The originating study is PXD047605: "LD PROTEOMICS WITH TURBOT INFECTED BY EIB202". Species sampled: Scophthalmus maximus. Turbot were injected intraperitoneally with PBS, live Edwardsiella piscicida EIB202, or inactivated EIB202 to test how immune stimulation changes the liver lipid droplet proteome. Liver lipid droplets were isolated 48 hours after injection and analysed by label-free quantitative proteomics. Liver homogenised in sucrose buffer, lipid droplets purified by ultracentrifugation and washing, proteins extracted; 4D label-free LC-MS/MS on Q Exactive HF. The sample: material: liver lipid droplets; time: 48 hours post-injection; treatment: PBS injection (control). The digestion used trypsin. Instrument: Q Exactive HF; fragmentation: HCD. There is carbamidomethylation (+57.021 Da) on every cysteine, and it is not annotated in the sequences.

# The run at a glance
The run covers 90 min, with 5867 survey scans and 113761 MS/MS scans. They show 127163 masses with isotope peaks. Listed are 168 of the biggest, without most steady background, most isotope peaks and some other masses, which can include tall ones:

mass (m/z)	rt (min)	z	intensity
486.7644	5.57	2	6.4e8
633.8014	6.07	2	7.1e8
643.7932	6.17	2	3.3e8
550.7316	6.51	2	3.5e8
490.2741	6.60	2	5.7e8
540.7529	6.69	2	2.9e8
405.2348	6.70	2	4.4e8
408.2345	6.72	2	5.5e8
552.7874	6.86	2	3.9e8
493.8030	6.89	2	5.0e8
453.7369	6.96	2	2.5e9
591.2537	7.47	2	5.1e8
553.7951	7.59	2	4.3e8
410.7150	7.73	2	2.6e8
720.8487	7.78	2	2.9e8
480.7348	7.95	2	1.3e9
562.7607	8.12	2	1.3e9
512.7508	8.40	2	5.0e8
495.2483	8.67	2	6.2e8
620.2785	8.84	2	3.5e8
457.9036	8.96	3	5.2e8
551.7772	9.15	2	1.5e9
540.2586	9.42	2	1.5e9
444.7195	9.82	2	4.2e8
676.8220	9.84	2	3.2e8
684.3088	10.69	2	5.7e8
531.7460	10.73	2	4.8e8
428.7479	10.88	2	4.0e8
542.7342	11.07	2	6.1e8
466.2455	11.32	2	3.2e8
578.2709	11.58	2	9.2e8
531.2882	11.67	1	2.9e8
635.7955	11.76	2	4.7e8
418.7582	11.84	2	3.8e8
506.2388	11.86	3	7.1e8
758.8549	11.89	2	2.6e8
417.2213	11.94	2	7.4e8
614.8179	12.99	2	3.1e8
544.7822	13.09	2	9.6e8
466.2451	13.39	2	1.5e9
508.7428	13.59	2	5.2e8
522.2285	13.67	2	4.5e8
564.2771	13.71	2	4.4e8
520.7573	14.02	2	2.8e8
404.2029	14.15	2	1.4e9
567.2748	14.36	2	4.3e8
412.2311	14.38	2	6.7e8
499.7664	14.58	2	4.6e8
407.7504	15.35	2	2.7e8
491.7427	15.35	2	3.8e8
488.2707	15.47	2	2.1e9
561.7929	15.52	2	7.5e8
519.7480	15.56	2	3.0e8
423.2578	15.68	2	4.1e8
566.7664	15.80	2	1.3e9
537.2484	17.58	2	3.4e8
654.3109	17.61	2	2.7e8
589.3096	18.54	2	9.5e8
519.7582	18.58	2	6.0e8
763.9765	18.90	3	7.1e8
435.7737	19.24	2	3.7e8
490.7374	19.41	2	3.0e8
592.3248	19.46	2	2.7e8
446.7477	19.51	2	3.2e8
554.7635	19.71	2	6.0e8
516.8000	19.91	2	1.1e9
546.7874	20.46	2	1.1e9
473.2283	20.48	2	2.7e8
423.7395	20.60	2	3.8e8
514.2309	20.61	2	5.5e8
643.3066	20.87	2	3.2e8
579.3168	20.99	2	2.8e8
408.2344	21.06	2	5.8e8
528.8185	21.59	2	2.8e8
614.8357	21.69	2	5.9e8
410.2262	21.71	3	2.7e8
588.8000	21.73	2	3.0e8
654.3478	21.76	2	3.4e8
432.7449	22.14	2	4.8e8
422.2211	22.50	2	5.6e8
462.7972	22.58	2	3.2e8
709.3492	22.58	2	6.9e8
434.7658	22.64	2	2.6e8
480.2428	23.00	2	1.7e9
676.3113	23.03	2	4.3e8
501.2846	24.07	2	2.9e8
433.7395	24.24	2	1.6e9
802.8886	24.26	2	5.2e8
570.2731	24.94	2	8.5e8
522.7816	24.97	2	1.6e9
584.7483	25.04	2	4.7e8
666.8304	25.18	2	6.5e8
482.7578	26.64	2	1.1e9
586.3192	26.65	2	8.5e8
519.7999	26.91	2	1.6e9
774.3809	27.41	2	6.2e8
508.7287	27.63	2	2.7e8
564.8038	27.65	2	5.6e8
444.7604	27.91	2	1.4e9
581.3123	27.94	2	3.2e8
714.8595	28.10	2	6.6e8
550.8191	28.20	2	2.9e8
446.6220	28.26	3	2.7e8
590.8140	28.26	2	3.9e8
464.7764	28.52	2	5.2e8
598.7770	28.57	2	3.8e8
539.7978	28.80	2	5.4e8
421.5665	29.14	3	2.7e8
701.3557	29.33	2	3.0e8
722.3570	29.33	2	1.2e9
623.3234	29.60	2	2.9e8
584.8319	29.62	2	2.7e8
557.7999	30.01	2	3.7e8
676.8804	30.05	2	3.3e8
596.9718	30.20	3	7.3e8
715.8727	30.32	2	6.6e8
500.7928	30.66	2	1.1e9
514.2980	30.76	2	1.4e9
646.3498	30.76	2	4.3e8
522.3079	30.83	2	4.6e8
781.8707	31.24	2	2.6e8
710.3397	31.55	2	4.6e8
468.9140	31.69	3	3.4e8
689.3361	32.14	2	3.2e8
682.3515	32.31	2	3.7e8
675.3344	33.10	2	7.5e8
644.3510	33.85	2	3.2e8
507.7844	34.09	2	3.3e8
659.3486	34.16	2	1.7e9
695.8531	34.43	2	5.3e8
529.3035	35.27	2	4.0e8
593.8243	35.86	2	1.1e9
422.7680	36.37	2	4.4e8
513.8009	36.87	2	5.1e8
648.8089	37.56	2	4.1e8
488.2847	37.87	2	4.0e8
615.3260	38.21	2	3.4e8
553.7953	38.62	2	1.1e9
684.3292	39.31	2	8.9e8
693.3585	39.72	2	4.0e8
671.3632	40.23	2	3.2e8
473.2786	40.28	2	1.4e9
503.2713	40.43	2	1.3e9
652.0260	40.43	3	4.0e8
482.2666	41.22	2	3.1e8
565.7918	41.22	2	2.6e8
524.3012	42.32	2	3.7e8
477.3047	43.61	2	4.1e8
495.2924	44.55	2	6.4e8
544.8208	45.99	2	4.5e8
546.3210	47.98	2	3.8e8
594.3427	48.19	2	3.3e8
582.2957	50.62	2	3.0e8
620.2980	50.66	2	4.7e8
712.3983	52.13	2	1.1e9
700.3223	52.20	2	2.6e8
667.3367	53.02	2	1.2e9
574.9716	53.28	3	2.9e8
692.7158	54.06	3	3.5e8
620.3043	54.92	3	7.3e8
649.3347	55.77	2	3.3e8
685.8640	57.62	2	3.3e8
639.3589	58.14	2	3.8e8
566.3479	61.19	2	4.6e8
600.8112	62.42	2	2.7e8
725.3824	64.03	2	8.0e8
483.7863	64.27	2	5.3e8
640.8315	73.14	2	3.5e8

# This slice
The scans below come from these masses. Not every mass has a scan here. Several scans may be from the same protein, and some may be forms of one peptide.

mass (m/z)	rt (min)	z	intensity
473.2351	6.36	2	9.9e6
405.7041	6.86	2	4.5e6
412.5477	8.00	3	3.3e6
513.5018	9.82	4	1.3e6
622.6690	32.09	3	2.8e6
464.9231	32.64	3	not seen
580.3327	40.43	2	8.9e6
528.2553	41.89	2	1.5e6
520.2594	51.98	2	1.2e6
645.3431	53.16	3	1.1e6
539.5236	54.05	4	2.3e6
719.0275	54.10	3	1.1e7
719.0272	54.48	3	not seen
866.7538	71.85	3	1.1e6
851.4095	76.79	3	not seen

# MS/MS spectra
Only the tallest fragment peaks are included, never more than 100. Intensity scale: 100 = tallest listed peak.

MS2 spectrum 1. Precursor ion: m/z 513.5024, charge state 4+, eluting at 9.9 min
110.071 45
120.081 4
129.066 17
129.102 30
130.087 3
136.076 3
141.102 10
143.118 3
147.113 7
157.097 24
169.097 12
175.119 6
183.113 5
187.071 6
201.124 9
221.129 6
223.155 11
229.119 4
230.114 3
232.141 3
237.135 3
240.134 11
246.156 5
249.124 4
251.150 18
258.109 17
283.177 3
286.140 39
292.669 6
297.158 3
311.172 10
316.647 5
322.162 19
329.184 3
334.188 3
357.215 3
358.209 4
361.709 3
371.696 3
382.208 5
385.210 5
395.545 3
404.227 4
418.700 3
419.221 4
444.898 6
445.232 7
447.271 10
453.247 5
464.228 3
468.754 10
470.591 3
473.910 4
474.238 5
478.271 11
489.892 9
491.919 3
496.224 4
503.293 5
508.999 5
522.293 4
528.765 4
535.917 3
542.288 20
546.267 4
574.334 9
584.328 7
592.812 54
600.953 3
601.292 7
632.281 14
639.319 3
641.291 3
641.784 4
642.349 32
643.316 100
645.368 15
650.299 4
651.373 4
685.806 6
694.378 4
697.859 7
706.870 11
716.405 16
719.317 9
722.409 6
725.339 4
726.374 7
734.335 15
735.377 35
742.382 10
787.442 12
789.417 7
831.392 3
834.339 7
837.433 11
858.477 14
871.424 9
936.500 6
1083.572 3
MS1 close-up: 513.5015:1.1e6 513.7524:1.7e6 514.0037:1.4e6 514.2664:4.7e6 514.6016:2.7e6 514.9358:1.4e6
Sequence: HLPVHPAQLSHDSPCEAR - 0.99
Identified fragments: 110.071 -> immonium H, 175.119 -> y1, 223.155 -> a2, 246.156 -> y2, 251.150 -> b2, 292.669 -> b5(2+), 297.158 -> PAQ internal, 311.172 -> QLS-18 internal, 316.647 -> y5(2+), 329.184 -> QLS internal, 334.188 -> PVH internal, 444.898 -> b12(3+), 445.232 -> b12(3+)+i, 447.271 -> b4, 473.910 -> b13(3+), 489.892 -> y13(3+), 508.999 -> p-18(4+), 584.328 -> b5, 600.953 -> y16(3+), 601.292 -> y16(3+)+i, 632.281 -> y5, 641.291 -> y11-18(2+), 641.784 -> y11-17(2+), 685.806 -> y12(2+), 719.317 -> y6, 734.335 -> y13(2+), 834.339 -> y7

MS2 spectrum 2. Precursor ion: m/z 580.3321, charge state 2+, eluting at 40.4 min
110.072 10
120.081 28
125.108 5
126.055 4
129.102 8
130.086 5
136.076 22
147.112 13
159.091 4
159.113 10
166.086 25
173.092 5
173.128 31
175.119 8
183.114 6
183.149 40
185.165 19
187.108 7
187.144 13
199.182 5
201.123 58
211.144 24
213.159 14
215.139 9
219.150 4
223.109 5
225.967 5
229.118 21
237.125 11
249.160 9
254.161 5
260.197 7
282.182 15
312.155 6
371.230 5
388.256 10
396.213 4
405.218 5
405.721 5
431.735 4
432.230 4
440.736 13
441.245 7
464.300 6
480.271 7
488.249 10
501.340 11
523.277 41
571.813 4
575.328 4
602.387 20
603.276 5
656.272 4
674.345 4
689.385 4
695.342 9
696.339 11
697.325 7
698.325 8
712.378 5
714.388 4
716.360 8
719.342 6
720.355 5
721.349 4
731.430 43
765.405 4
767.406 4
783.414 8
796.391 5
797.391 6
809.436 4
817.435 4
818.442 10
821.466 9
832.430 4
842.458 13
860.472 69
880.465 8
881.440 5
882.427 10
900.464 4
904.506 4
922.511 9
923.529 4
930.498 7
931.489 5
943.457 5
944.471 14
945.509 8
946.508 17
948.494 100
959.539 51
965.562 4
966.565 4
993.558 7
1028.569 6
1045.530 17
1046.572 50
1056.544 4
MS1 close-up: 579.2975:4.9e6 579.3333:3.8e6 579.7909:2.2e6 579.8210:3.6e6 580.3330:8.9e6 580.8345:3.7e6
Sequence: LSVEETLQLK - 0.99
Identified fragments: 129.102 -> y1-18, 130.086 -> y1-17, 147.112 -> y1, 173.128 -> a2, 183.114 -> b2-18, 201.123 -> b2, 260.197 -> y2, 282.182 -> b3-18, 371.230 -> y3-17, 388.256 -> y3, 480.271 -> y8(2+), 501.340 -> y4, 571.813 -> p-17(2+), 602.387 -> y5, 731.430 -> y6, 842.458 -> y7-18, 860.472 -> y7, 900.464 -> b8, 959.539 -> y8, 1028.569 -> y9-18, 1046.572 -> y9

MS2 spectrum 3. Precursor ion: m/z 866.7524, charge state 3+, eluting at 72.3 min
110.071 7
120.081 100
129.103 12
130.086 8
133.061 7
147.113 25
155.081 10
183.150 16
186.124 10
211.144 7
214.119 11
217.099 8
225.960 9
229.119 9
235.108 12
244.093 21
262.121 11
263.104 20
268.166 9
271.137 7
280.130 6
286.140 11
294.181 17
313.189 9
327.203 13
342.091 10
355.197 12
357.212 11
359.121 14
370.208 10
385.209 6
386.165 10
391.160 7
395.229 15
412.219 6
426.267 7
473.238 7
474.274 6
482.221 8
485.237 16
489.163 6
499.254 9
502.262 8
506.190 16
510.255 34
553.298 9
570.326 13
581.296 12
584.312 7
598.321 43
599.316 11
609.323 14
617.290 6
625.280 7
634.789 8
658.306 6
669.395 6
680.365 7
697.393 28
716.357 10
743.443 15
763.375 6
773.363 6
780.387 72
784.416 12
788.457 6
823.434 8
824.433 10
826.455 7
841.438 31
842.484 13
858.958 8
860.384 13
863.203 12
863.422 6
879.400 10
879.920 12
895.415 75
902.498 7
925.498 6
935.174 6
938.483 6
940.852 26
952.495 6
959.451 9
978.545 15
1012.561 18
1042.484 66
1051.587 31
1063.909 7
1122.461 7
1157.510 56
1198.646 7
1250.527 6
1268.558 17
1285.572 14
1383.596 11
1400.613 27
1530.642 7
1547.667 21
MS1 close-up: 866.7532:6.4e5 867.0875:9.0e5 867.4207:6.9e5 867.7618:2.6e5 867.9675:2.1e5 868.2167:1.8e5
Sequence: LN(deam)GVNVVSGPIFDQDFDGNVDTFK - 0.98
Identified fragments: 120.081 -> immonium F, 129.103 -> y1-18, 130.086 -> y1-17, 147.113 -> y1, 155.081 -> GP internal, 183.150 -> PI-28 internal, 186.124 -> VN-28 internal, 211.144 -> PI internal, 214.119 -> VN internal, 229.119 -> b2, 235.108 -> FD-28 internal, 244.093 -> DQ internal, 263.104 -> FD internal, 268.166 -> GPI internal, 271.137 -> GVN internal, 286.140 -> b3, 294.181 -> y2, 313.189 -> VNV internal, 355.197 -> SGPI internal, 357.212 -> a4, 359.121 -> DQD internal, 370.208 -> GVNV internal, 385.209 -> b4, 386.165 -> N(deam)GVN internal, 391.160 -> FDQ internal, 395.229 -> y3, 473.238 -> PIFD internal, 482.221 -> b5-17, 499.254 -> b5, 506.190 -> FDQD internal, 510.255 -> y4, 570.326 -> a6, 581.296 -> b6-17, 598.321 -> b6, 609.323 -> y5, 669.395 -> a7, 680.365 -> b7-17, 697.393 -> b7, 780.387 -> y7, 784.416 -> b8, 823.434 -> b9-18, 841.438 -> b9, 879.400 -> y15(2+), 895.415 -> y8, 938.483 -> b10, 1042.484 -> y9, 1051.587 -> b11, 1157.510 -> y10, 1198.646 -> b12, 1285.572 -> y11, 1530.642 -> y13-17, 1547.667 -> y13

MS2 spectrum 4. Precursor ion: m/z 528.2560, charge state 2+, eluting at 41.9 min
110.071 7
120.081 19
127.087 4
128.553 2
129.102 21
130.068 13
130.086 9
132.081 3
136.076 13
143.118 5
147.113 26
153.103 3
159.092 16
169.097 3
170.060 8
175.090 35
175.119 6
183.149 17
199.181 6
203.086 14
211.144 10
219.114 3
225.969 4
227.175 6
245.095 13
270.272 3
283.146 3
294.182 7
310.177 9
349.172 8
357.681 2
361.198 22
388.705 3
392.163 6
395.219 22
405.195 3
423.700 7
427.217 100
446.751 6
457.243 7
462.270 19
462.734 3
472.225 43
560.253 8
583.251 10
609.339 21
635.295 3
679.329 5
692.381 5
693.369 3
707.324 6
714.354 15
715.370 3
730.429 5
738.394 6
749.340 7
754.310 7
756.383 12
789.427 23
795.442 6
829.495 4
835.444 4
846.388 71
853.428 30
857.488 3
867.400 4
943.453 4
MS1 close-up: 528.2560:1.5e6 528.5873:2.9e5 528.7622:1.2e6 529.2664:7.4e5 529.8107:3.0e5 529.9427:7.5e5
Sequence: MAPM(ox)FPAFK - 0.99
Identified fragments: 120.081 -> immonium F, 129.102 -> y1-18, 130.086 -> y1-17, 147.113 -> y1, 175.090 -> a2, 203.086 -> b2, 294.182 -> y2, 392.163 -> PM(ox)F internal, 395.219 -> y7-64(2+), 427.217 -> y7(2+), 462.270 -> y4, 462.734 -> y8(2+), 560.253 -> PM(ox)FPA internal, 609.339 -> y5, 692.381 -> y6-64, 707.324 -> PM(ox)FPAF internal, 756.383 -> y6, 789.427 -> y7-64, 853.428 -> y7

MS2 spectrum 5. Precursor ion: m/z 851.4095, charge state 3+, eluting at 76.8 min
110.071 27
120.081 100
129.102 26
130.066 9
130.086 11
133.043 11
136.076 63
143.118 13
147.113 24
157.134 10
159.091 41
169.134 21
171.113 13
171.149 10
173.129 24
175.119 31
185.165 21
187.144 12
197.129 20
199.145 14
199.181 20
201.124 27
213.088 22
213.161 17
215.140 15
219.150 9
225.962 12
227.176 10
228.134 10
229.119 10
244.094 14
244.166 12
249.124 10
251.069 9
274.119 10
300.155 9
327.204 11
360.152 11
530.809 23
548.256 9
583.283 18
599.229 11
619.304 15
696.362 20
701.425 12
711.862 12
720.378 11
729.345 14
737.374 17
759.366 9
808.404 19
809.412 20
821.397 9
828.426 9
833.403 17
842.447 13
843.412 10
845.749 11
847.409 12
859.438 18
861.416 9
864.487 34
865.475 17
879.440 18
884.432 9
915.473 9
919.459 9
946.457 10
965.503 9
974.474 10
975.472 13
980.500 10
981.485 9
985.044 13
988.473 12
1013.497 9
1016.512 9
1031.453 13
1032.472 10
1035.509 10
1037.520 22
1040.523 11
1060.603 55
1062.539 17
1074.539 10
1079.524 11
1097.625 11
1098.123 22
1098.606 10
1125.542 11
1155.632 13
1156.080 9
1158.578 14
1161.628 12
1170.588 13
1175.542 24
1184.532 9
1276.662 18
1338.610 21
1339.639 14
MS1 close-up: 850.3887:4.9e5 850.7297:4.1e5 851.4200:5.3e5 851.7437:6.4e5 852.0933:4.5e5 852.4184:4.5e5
Sequence: VVQPDAAFCLLYNSDYLTGYSR - 0.99
Identified fragments: 120.081 -> immonium F, 133.043 -> immonium C(cam), 136.076 -> immonium Y, 171.149 -> a2, 175.119 -> y1, 199.145 -> b2, 327.204 -> b3, 583.283 -> y5, 696.362 -> y6, 828.426 -> b8, 845.749 -> p-17(3+), 859.438 -> y7, 974.474 -> y8, 988.473 -> b9, 1175.542 -> y10, 1338.610 -> y11

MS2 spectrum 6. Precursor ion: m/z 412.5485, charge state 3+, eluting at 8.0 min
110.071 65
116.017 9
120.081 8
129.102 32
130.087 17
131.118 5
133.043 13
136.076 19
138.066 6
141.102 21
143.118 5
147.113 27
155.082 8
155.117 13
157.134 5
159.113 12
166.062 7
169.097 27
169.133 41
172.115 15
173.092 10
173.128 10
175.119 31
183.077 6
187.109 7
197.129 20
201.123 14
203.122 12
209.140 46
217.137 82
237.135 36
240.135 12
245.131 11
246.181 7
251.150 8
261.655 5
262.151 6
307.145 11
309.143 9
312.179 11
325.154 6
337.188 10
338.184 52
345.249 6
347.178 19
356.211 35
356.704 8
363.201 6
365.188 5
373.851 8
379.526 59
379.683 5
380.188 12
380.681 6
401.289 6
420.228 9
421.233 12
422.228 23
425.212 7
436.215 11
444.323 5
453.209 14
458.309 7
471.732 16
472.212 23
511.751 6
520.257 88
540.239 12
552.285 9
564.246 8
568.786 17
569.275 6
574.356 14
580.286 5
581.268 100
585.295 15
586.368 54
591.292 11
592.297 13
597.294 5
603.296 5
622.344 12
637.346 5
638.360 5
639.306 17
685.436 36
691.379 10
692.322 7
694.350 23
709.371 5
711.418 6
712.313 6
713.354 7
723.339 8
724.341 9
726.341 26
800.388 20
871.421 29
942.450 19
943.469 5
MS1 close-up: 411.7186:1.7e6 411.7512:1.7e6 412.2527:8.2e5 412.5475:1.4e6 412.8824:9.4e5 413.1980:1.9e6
Sequence: VPPAASQLCHR - 0.99
Identified fragments: 110.071 -> immonium H, 133.043 -> immonium C(cam), 169.133 -> a2, 175.119 -> y1, 197.129 -> b2, 240.135 -> PAA internal, 312.179 -> y2, 337.188 -> PPAA internal, 347.178 -> y9(3+), 379.526 -> y10(3+), 436.215 -> y7(2+), 471.732 -> y8(2+), 472.212 -> y3, 511.751 -> y9-17(2+), 520.257 -> y9(2+), 568.786 -> y10(2+), 585.295 -> y4, 713.354 -> y5, 800.388 -> y6, 871.421 -> y7, 942.450 -> y8

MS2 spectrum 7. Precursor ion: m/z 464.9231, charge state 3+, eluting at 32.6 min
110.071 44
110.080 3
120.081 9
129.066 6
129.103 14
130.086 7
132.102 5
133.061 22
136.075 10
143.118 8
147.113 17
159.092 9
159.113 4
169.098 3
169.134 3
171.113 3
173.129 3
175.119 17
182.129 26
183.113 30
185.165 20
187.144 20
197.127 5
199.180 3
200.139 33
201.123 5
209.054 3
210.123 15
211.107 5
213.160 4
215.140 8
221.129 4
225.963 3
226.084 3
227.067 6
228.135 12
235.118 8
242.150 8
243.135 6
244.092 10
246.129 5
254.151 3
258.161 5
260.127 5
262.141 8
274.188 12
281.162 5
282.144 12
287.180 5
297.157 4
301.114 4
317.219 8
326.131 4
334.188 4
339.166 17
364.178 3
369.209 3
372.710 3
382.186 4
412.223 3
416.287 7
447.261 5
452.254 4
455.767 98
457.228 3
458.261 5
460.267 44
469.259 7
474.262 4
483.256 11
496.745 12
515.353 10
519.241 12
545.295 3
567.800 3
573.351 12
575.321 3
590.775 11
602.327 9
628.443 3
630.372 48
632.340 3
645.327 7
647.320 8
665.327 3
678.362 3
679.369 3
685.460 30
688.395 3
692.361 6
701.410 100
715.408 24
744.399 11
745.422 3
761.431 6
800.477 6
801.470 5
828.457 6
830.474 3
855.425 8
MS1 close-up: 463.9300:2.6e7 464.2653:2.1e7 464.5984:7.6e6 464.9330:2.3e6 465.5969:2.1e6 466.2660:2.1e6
Sequence: HPFHLPVHPAQL - 0.60
Identified fragments: 110.071 -> immonium H, 120.081 -> immonium F, 132.102 -> y1, 235.118 -> b2, 242.150 -> y2-18, 243.135 -> y2-17, 260.127 -> b4(2+), 364.178 -> b3-18, 372.710 -> y7-17(2+), 382.186 -> b3, 474.262 -> b8-18(2+), 483.256 -> b8(2+), 519.241 -> b4, 632.340 -> b5, 744.399 -> y7-17, 761.431 -> y7, 828.457 -> b7

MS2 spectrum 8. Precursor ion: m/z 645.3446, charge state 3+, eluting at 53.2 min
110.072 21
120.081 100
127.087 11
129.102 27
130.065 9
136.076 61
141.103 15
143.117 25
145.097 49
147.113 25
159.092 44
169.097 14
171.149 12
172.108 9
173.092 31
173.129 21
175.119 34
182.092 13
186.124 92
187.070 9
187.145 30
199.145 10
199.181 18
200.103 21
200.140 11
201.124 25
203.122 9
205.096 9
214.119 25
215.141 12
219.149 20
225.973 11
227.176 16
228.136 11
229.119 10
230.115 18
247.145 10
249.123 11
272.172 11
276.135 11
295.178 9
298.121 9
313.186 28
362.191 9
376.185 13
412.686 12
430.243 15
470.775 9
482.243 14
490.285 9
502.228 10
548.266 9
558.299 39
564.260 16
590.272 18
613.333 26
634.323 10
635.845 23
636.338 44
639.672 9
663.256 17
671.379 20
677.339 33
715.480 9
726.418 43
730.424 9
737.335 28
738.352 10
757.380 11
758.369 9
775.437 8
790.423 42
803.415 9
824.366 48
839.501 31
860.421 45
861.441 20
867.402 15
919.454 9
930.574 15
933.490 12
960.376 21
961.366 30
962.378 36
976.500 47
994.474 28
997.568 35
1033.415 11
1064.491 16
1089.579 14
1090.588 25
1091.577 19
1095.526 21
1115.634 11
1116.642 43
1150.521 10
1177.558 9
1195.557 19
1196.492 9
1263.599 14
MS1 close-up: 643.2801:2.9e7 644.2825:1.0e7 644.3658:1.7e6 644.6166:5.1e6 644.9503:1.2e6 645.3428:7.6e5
Sequence: VRDIELLTGLSFYHDR - 0.99
Identified fragments: 110.072 -> immonium H, 120.081 -> b2-17(2+), 136.076 -> immonium Y, 175.119 -> y1, 412.686 -> y6(2+), 470.775 -> b8(2+), 490.285 -> b9-18(2+), 548.266 -> y9(2+), 590.272 -> y4, 613.333 -> b5, 639.672 -> p-17(3+), 726.418 -> b6, 737.335 -> y5, 824.366 -> y6, 839.501 -> b7, 919.454 -> y7-18, 994.474 -> y8, 997.568 -> b9, 1095.526 -> y9
Probably mixed in: TLDSWRDEFLIQASPR (3+, m/z 645.33): 215.141 -> b2, 272.172 -> y2, 430.243 -> y4, 558.299 -> y5, 671.379 -> y6, 1150.521 -> b9, 1263.599 -> b10

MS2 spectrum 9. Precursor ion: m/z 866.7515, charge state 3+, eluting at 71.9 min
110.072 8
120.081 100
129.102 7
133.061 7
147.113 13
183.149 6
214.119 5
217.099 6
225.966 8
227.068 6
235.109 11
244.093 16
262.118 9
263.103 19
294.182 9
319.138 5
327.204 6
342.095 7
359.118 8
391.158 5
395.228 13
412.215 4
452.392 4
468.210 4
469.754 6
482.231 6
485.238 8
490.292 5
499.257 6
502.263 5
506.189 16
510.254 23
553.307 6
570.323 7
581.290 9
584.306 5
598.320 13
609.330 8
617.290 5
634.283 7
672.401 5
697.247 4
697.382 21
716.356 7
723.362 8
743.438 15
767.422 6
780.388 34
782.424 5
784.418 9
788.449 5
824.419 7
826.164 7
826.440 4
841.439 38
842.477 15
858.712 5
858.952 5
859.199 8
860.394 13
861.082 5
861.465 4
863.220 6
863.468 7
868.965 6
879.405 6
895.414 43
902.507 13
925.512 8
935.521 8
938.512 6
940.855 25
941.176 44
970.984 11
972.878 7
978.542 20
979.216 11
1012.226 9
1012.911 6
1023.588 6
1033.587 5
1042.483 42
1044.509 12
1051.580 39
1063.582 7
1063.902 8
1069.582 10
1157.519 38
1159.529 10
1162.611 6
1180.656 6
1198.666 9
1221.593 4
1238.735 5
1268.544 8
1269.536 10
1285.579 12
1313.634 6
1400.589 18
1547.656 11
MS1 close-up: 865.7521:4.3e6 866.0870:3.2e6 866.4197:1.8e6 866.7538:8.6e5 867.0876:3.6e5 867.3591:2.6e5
The same precursor as scan 3 and at about the same time. Recurring here: that scan's y5, y7, y8, y9, y10, y11, y13 and y15(2+).
Sequence: LN(deam)GVNVVSGPIFDQDFDGNVDTFK - 0.95
Identified fragments: 120.081 -> immonium F, 129.102 -> y1-18, 147.113 -> y1, 214.119 -> VN internal, 235.109 -> FD-28 internal, 244.093 -> DQ internal, 263.103 -> FD internal, 294.182 -> y2, 359.118 -> DQD internal, 391.158 -> FDQ internal, 395.228 -> y3, 482.231 -> b5-17, 499.257 -> b5, 506.189 -> FDQD internal, 510.254 -> y4, 570.323 -> a6, 581.290 -> b6-17, 598.320 -> b6, 609.330 -> y5, 634.283 -> y11-18(2+), 697.382 -> b7, 723.362 -> y6, 780.388 -> y7, 784.418 -> b8, 824.419 -> b9-17, 841.439 -> b9, 861.082 -> p-17(3+), 879.405 -> y15(2+), 895.414 -> y8, 1023.588 -> a11, 1033.587 -> b11-18, 1042.483 -> y9, 1051.580 -> b11, 1157.519 -> y10, 1180.656 -> b12-18, 1198.666 -> b12, 1268.544 -> y11-17, 1285.579 -> y11, 1400.589 -> y12, 1547.656 -> y13

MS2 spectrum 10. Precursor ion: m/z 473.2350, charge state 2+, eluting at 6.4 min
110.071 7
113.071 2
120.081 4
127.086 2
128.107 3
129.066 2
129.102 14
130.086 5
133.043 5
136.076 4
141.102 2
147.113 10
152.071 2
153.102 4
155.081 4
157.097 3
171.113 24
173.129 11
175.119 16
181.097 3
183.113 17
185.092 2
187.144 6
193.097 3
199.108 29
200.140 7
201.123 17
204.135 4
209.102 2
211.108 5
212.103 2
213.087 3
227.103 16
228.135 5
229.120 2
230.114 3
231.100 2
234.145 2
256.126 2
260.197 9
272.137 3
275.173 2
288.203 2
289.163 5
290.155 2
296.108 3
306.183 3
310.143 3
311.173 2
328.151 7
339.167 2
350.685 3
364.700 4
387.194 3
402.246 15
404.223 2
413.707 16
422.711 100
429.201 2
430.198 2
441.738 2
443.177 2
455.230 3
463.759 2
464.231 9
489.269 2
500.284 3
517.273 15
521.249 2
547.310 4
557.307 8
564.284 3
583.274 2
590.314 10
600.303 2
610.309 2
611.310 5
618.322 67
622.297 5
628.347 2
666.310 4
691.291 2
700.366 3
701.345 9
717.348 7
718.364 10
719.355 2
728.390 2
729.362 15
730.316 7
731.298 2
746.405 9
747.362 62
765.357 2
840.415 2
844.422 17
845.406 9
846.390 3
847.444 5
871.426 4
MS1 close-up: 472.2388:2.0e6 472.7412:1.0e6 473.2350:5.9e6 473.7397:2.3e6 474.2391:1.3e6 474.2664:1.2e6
Sequence: TPETDLNR - 0.99
Identified fragments: 171.113 -> a2, 175.119 -> y1, 181.097 -> b2-18, 199.108 -> b2, 200.140 -> LN-28 internal, 201.123 -> DL-28 internal, 213.087 -> ET-18 internal, 227.103 -> PE internal, 228.135 -> LN internal, 229.120 -> DL internal, 231.100 -> ET internal, 272.137 -> y2-17, 289.163 -> y2, 310.143 -> b3-18, 328.151 -> b3, 402.246 -> y3, 413.707 -> y7-18(2+), 422.711 -> y7(2+), 429.201 -> b4, 443.177 -> PETD internal, 464.231 -> p-18(2+), 517.273 -> y4, 618.322 -> y5, 747.362 -> y6, 844.422 -> y7

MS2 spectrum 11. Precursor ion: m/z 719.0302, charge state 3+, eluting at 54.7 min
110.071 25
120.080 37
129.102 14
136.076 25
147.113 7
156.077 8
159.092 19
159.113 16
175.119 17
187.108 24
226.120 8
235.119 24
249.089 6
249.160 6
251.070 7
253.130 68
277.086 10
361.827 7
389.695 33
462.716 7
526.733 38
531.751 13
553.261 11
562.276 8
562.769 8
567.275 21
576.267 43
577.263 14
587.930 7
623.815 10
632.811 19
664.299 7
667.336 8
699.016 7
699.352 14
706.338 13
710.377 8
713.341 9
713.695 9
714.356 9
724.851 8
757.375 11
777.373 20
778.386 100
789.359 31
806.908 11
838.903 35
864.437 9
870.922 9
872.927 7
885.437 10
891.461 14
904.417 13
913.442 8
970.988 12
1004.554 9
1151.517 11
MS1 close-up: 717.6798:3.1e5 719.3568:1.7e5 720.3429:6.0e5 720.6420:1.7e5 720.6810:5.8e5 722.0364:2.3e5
Sequence: DVWTHFHEVLLPQYSQR - 0.90
Identified fragments: 110.071 -> immonium H, 120.080 -> immonium F, 136.076 -> immonium Y, 159.092 -> immonium W, 175.119 -> y1, 187.108 -> a2, 226.120 -> PQ internal, 389.695 -> y6(2+), 526.733 -> b8(2+), 576.267 -> b9(2+), 632.811 -> b10(2+), 664.299 -> y5-17, 778.386 -> y6, 891.461 -> y7, 970.988 -> y15(2+), 1004.554 -> y8, 1151.517 -> b9

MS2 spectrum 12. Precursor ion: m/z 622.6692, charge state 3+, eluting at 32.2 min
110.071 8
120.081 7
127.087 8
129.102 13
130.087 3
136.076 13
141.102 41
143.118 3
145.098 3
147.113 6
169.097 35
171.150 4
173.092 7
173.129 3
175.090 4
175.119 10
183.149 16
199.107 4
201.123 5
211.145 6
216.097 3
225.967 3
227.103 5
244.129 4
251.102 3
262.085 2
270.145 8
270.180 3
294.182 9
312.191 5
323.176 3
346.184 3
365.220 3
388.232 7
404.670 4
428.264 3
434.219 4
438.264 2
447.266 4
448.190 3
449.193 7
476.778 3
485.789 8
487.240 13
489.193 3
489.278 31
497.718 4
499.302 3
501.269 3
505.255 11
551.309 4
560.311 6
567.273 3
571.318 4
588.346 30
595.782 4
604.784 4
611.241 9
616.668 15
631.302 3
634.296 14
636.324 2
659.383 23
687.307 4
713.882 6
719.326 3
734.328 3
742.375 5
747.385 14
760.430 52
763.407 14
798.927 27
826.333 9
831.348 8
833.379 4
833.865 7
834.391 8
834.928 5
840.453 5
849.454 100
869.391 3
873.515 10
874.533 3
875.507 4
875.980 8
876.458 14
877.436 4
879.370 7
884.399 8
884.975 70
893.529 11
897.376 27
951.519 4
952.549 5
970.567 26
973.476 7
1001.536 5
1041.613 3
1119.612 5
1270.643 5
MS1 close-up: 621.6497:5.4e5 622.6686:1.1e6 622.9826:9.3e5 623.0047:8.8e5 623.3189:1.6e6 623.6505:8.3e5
Sequence: PATAVRPLSPELEACVR - 0.99
Identified fragments: 141.102 -> a2, 145.098 -> AT-28 internal, 169.097 -> b2, 173.092 -> AT internal, 173.129 -> LS-28 internal, 175.119 -> y1, 183.149 -> PL-28 internal, 199.107 -> PE-28 internal, 201.123 -> LS internal, 211.145 -> PL internal, 227.103 -> PE internal, 244.129 -> ATA internal, 270.145 -> b3, 323.176 -> b4-18, 428.264 -> TAVR internal, 434.219 -> y3, 438.264 -> b9-18(2+), 447.266 -> b9(2+), 487.240 -> y8(2+), 505.255 -> y4, 551.309 -> b11-18(2+), 560.311 -> b11(2+), 616.668 -> p-18(3+), 634.296 -> y5, 713.882 -> y12(2+), 747.385 -> y6, 763.407 -> y13(2+), 798.927 -> y14(2+), 840.453 -> y15-18(2+), 849.454 -> y15(2+), 875.507 -> b9-18, 875.980 -> y16-18(2+), 876.458 -> y16-17(2+), 884.975 -> y16(2+), 893.529 -> b9, 973.476 -> y8, 1119.612 -> b11, 1270.643 -> y11

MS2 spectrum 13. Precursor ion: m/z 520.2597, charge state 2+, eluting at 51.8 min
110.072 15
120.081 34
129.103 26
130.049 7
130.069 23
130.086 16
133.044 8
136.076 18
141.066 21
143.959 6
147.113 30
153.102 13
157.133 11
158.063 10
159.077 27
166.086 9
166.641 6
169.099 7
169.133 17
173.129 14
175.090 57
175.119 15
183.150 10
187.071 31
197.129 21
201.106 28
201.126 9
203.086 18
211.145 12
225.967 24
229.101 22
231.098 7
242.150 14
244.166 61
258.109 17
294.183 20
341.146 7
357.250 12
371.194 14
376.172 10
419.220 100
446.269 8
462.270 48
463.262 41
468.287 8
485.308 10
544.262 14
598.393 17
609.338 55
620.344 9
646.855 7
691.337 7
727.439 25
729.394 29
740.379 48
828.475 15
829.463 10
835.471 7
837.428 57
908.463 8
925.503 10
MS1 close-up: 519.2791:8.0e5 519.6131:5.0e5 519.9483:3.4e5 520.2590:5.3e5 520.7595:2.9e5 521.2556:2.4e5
Relative to scan 4, this peptide measures about 15.99 Da lighter. The peaks in common include that scan's b2, y1, y2, y4 and y5. Moved by the same mass, divided by the ion's charge: scan 4's y6 to 740.379, y7 to 837.428, y7(2+) to 419.220.
Sequence: MAPMFPAFK - 0.99
Identified fragments: 120.081 -> immonium F, 129.103 -> y1-18, 130.086 -> y1-17, 147.113 -> y1, 175.090 -> a2, 203.086 -> b2, 294.183 -> y2, 419.220 -> y7(2+), 462.270 -> y4, 544.262 -> PMFPA internal, 609.338 -> y5, 740.379 -> y6, 837.428 -> y7, 908.463 -> y8

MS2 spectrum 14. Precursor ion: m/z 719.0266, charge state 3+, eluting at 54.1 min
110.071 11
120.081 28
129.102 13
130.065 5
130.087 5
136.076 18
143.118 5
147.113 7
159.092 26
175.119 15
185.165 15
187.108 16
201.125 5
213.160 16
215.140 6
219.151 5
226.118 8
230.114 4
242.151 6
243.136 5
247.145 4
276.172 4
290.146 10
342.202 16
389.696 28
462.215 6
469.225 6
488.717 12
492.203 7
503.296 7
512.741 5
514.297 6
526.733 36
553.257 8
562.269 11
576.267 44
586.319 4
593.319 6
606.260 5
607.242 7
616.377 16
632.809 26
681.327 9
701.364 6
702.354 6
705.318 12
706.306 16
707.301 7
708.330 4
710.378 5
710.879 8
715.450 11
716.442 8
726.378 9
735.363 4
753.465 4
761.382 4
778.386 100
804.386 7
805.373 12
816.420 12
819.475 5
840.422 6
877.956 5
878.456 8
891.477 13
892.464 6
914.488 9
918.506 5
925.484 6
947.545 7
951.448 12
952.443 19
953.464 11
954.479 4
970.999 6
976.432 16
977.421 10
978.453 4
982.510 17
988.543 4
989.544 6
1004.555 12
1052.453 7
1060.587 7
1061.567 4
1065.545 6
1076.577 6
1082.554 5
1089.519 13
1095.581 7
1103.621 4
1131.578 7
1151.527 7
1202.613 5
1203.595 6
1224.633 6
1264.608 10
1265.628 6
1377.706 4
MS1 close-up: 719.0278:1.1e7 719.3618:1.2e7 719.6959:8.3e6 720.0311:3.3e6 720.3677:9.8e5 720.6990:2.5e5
Same precursor as scan 11. Recurring here: that scan's b9(2+), b10(2+), y1, y6, y6(2+), y7, y8 and y15(2+).
Sequence: DVWTHFHEVLLPQYSQR - 0.99
Identified fragments: 110.071 -> immonium H, 120.081 -> immonium F, 136.076 -> immonium Y, 159.092 -> immonium W, 175.119 -> y1, 185.165 -> VL-28 internal, 187.108 -> a2, 213.160 -> VL internal, 226.118 -> PQ internal, 342.202 -> EVL internal, 389.696 -> y6(2+), 462.215 -> b7(2+), 526.733 -> b8(2+), 576.267 -> b9(2+), 632.809 -> b10(2+), 681.327 -> y5, 778.386 -> y6, 877.956 -> y14(2+), 878.456 -> y14(2+)+i, 891.477 -> y7, 970.999 -> y15(2+), 1004.555 -> y8, 1052.453 -> b8, 1103.621 -> y9, 1151.527 -> b9, 1264.608 -> b10, 1377.706 -> b11

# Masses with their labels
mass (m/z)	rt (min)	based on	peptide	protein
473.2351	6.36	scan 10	TPETDLNR	Putative ectonucleotide pyrophosphatase/phosphodiesterase family member 1-like (A0A2U9CX14)
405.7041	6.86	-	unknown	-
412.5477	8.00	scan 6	VPPAASQLCHR	Putative ectonucleotide pyrophosphatase/phosphodiesterase family member 1-like (A0A2U9CX14)
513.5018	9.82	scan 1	HLPVHPAQLSHDSPCEAR	Putative ectonucleotide pyrophosphatase/phosphodiesterase family member 1-like (A0A2U9CX14)
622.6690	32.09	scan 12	PATAVRPLSPELEACVR	Putative ectonucleotide pyrophosphatase/phosphodiesterase family member 1-like (A0A2U9CX14)
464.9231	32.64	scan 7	HPFHLPVHPAQL (uncertain)	Putative ectonucleotide pyrophosphatase/phosphodiesterase family member 1-like (A0A2U9CX14), if the peptide is right
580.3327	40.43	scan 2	LSVEETLQLK	Putative ectonucleotide pyrophosphatase/phosphodiesterase family member 1-like (A0A2U9CX14)
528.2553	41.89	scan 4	MAPM(ox)FPAFK	Putative ectonucleotide pyrophosphatase/phosphodiesterase family member 1-like (A0A2U9CX14)
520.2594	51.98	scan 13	MAPMFPAFK	Putative ectonucleotide pyrophosphatase/phosphodiesterase family member 1-like (A0A2U9CX14)
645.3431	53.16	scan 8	VRDIELLTGLSFYHDR	Putative ectonucleotide pyrophosphatase/phosphodiesterase family member 1-like (A0A2U9CX14)
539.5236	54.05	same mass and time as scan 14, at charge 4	DVWTHFHEVLLPQYSQR	Putative ectonucleotide pyrophosphatase/phosphodiesterase family member 1-like (A0A2U9CX14)
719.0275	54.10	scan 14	DVWTHFHEVLLPQYSQR	Putative ectonucleotide pyrophosphatase/phosphodiesterase family member 1-like (A0A2U9CX14)
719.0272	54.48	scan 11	DVWTHFHEVLLPQYSQR	Putative ectonucleotide pyrophosphatase/phosphodiesterase family member 1-like (A0A2U9CX14)
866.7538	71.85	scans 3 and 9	LN(deam)GVNVVSGPIFDQDFDGNVDTFK	Putative ectonucleotide pyrophosphatase/phosphodiesterase family member 1-like (A0A2U9CX14)
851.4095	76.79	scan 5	VVQPDAAFCLLYNSDYLTGYSR	Putative ectonucleotide pyrophosphatase/phosphodiesterase family member 1-like (A0A2U9CX14)

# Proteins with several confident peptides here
- Scans 1, 2, 3, 4, 5, 6, 8, 9, 10, 11, 12, 13 and 14: 10 peptides of Putative ectonucleotide pyrophosphatase/phosphodiesterase family member 1-like (SMAX5B_019623, A0A2U9CX14). These scans cover residues 423-440, 457-464, 489-510, 524-540, 545-555, 586-635 and 706-731 of its 737 residues. Scan 7 may belong here too.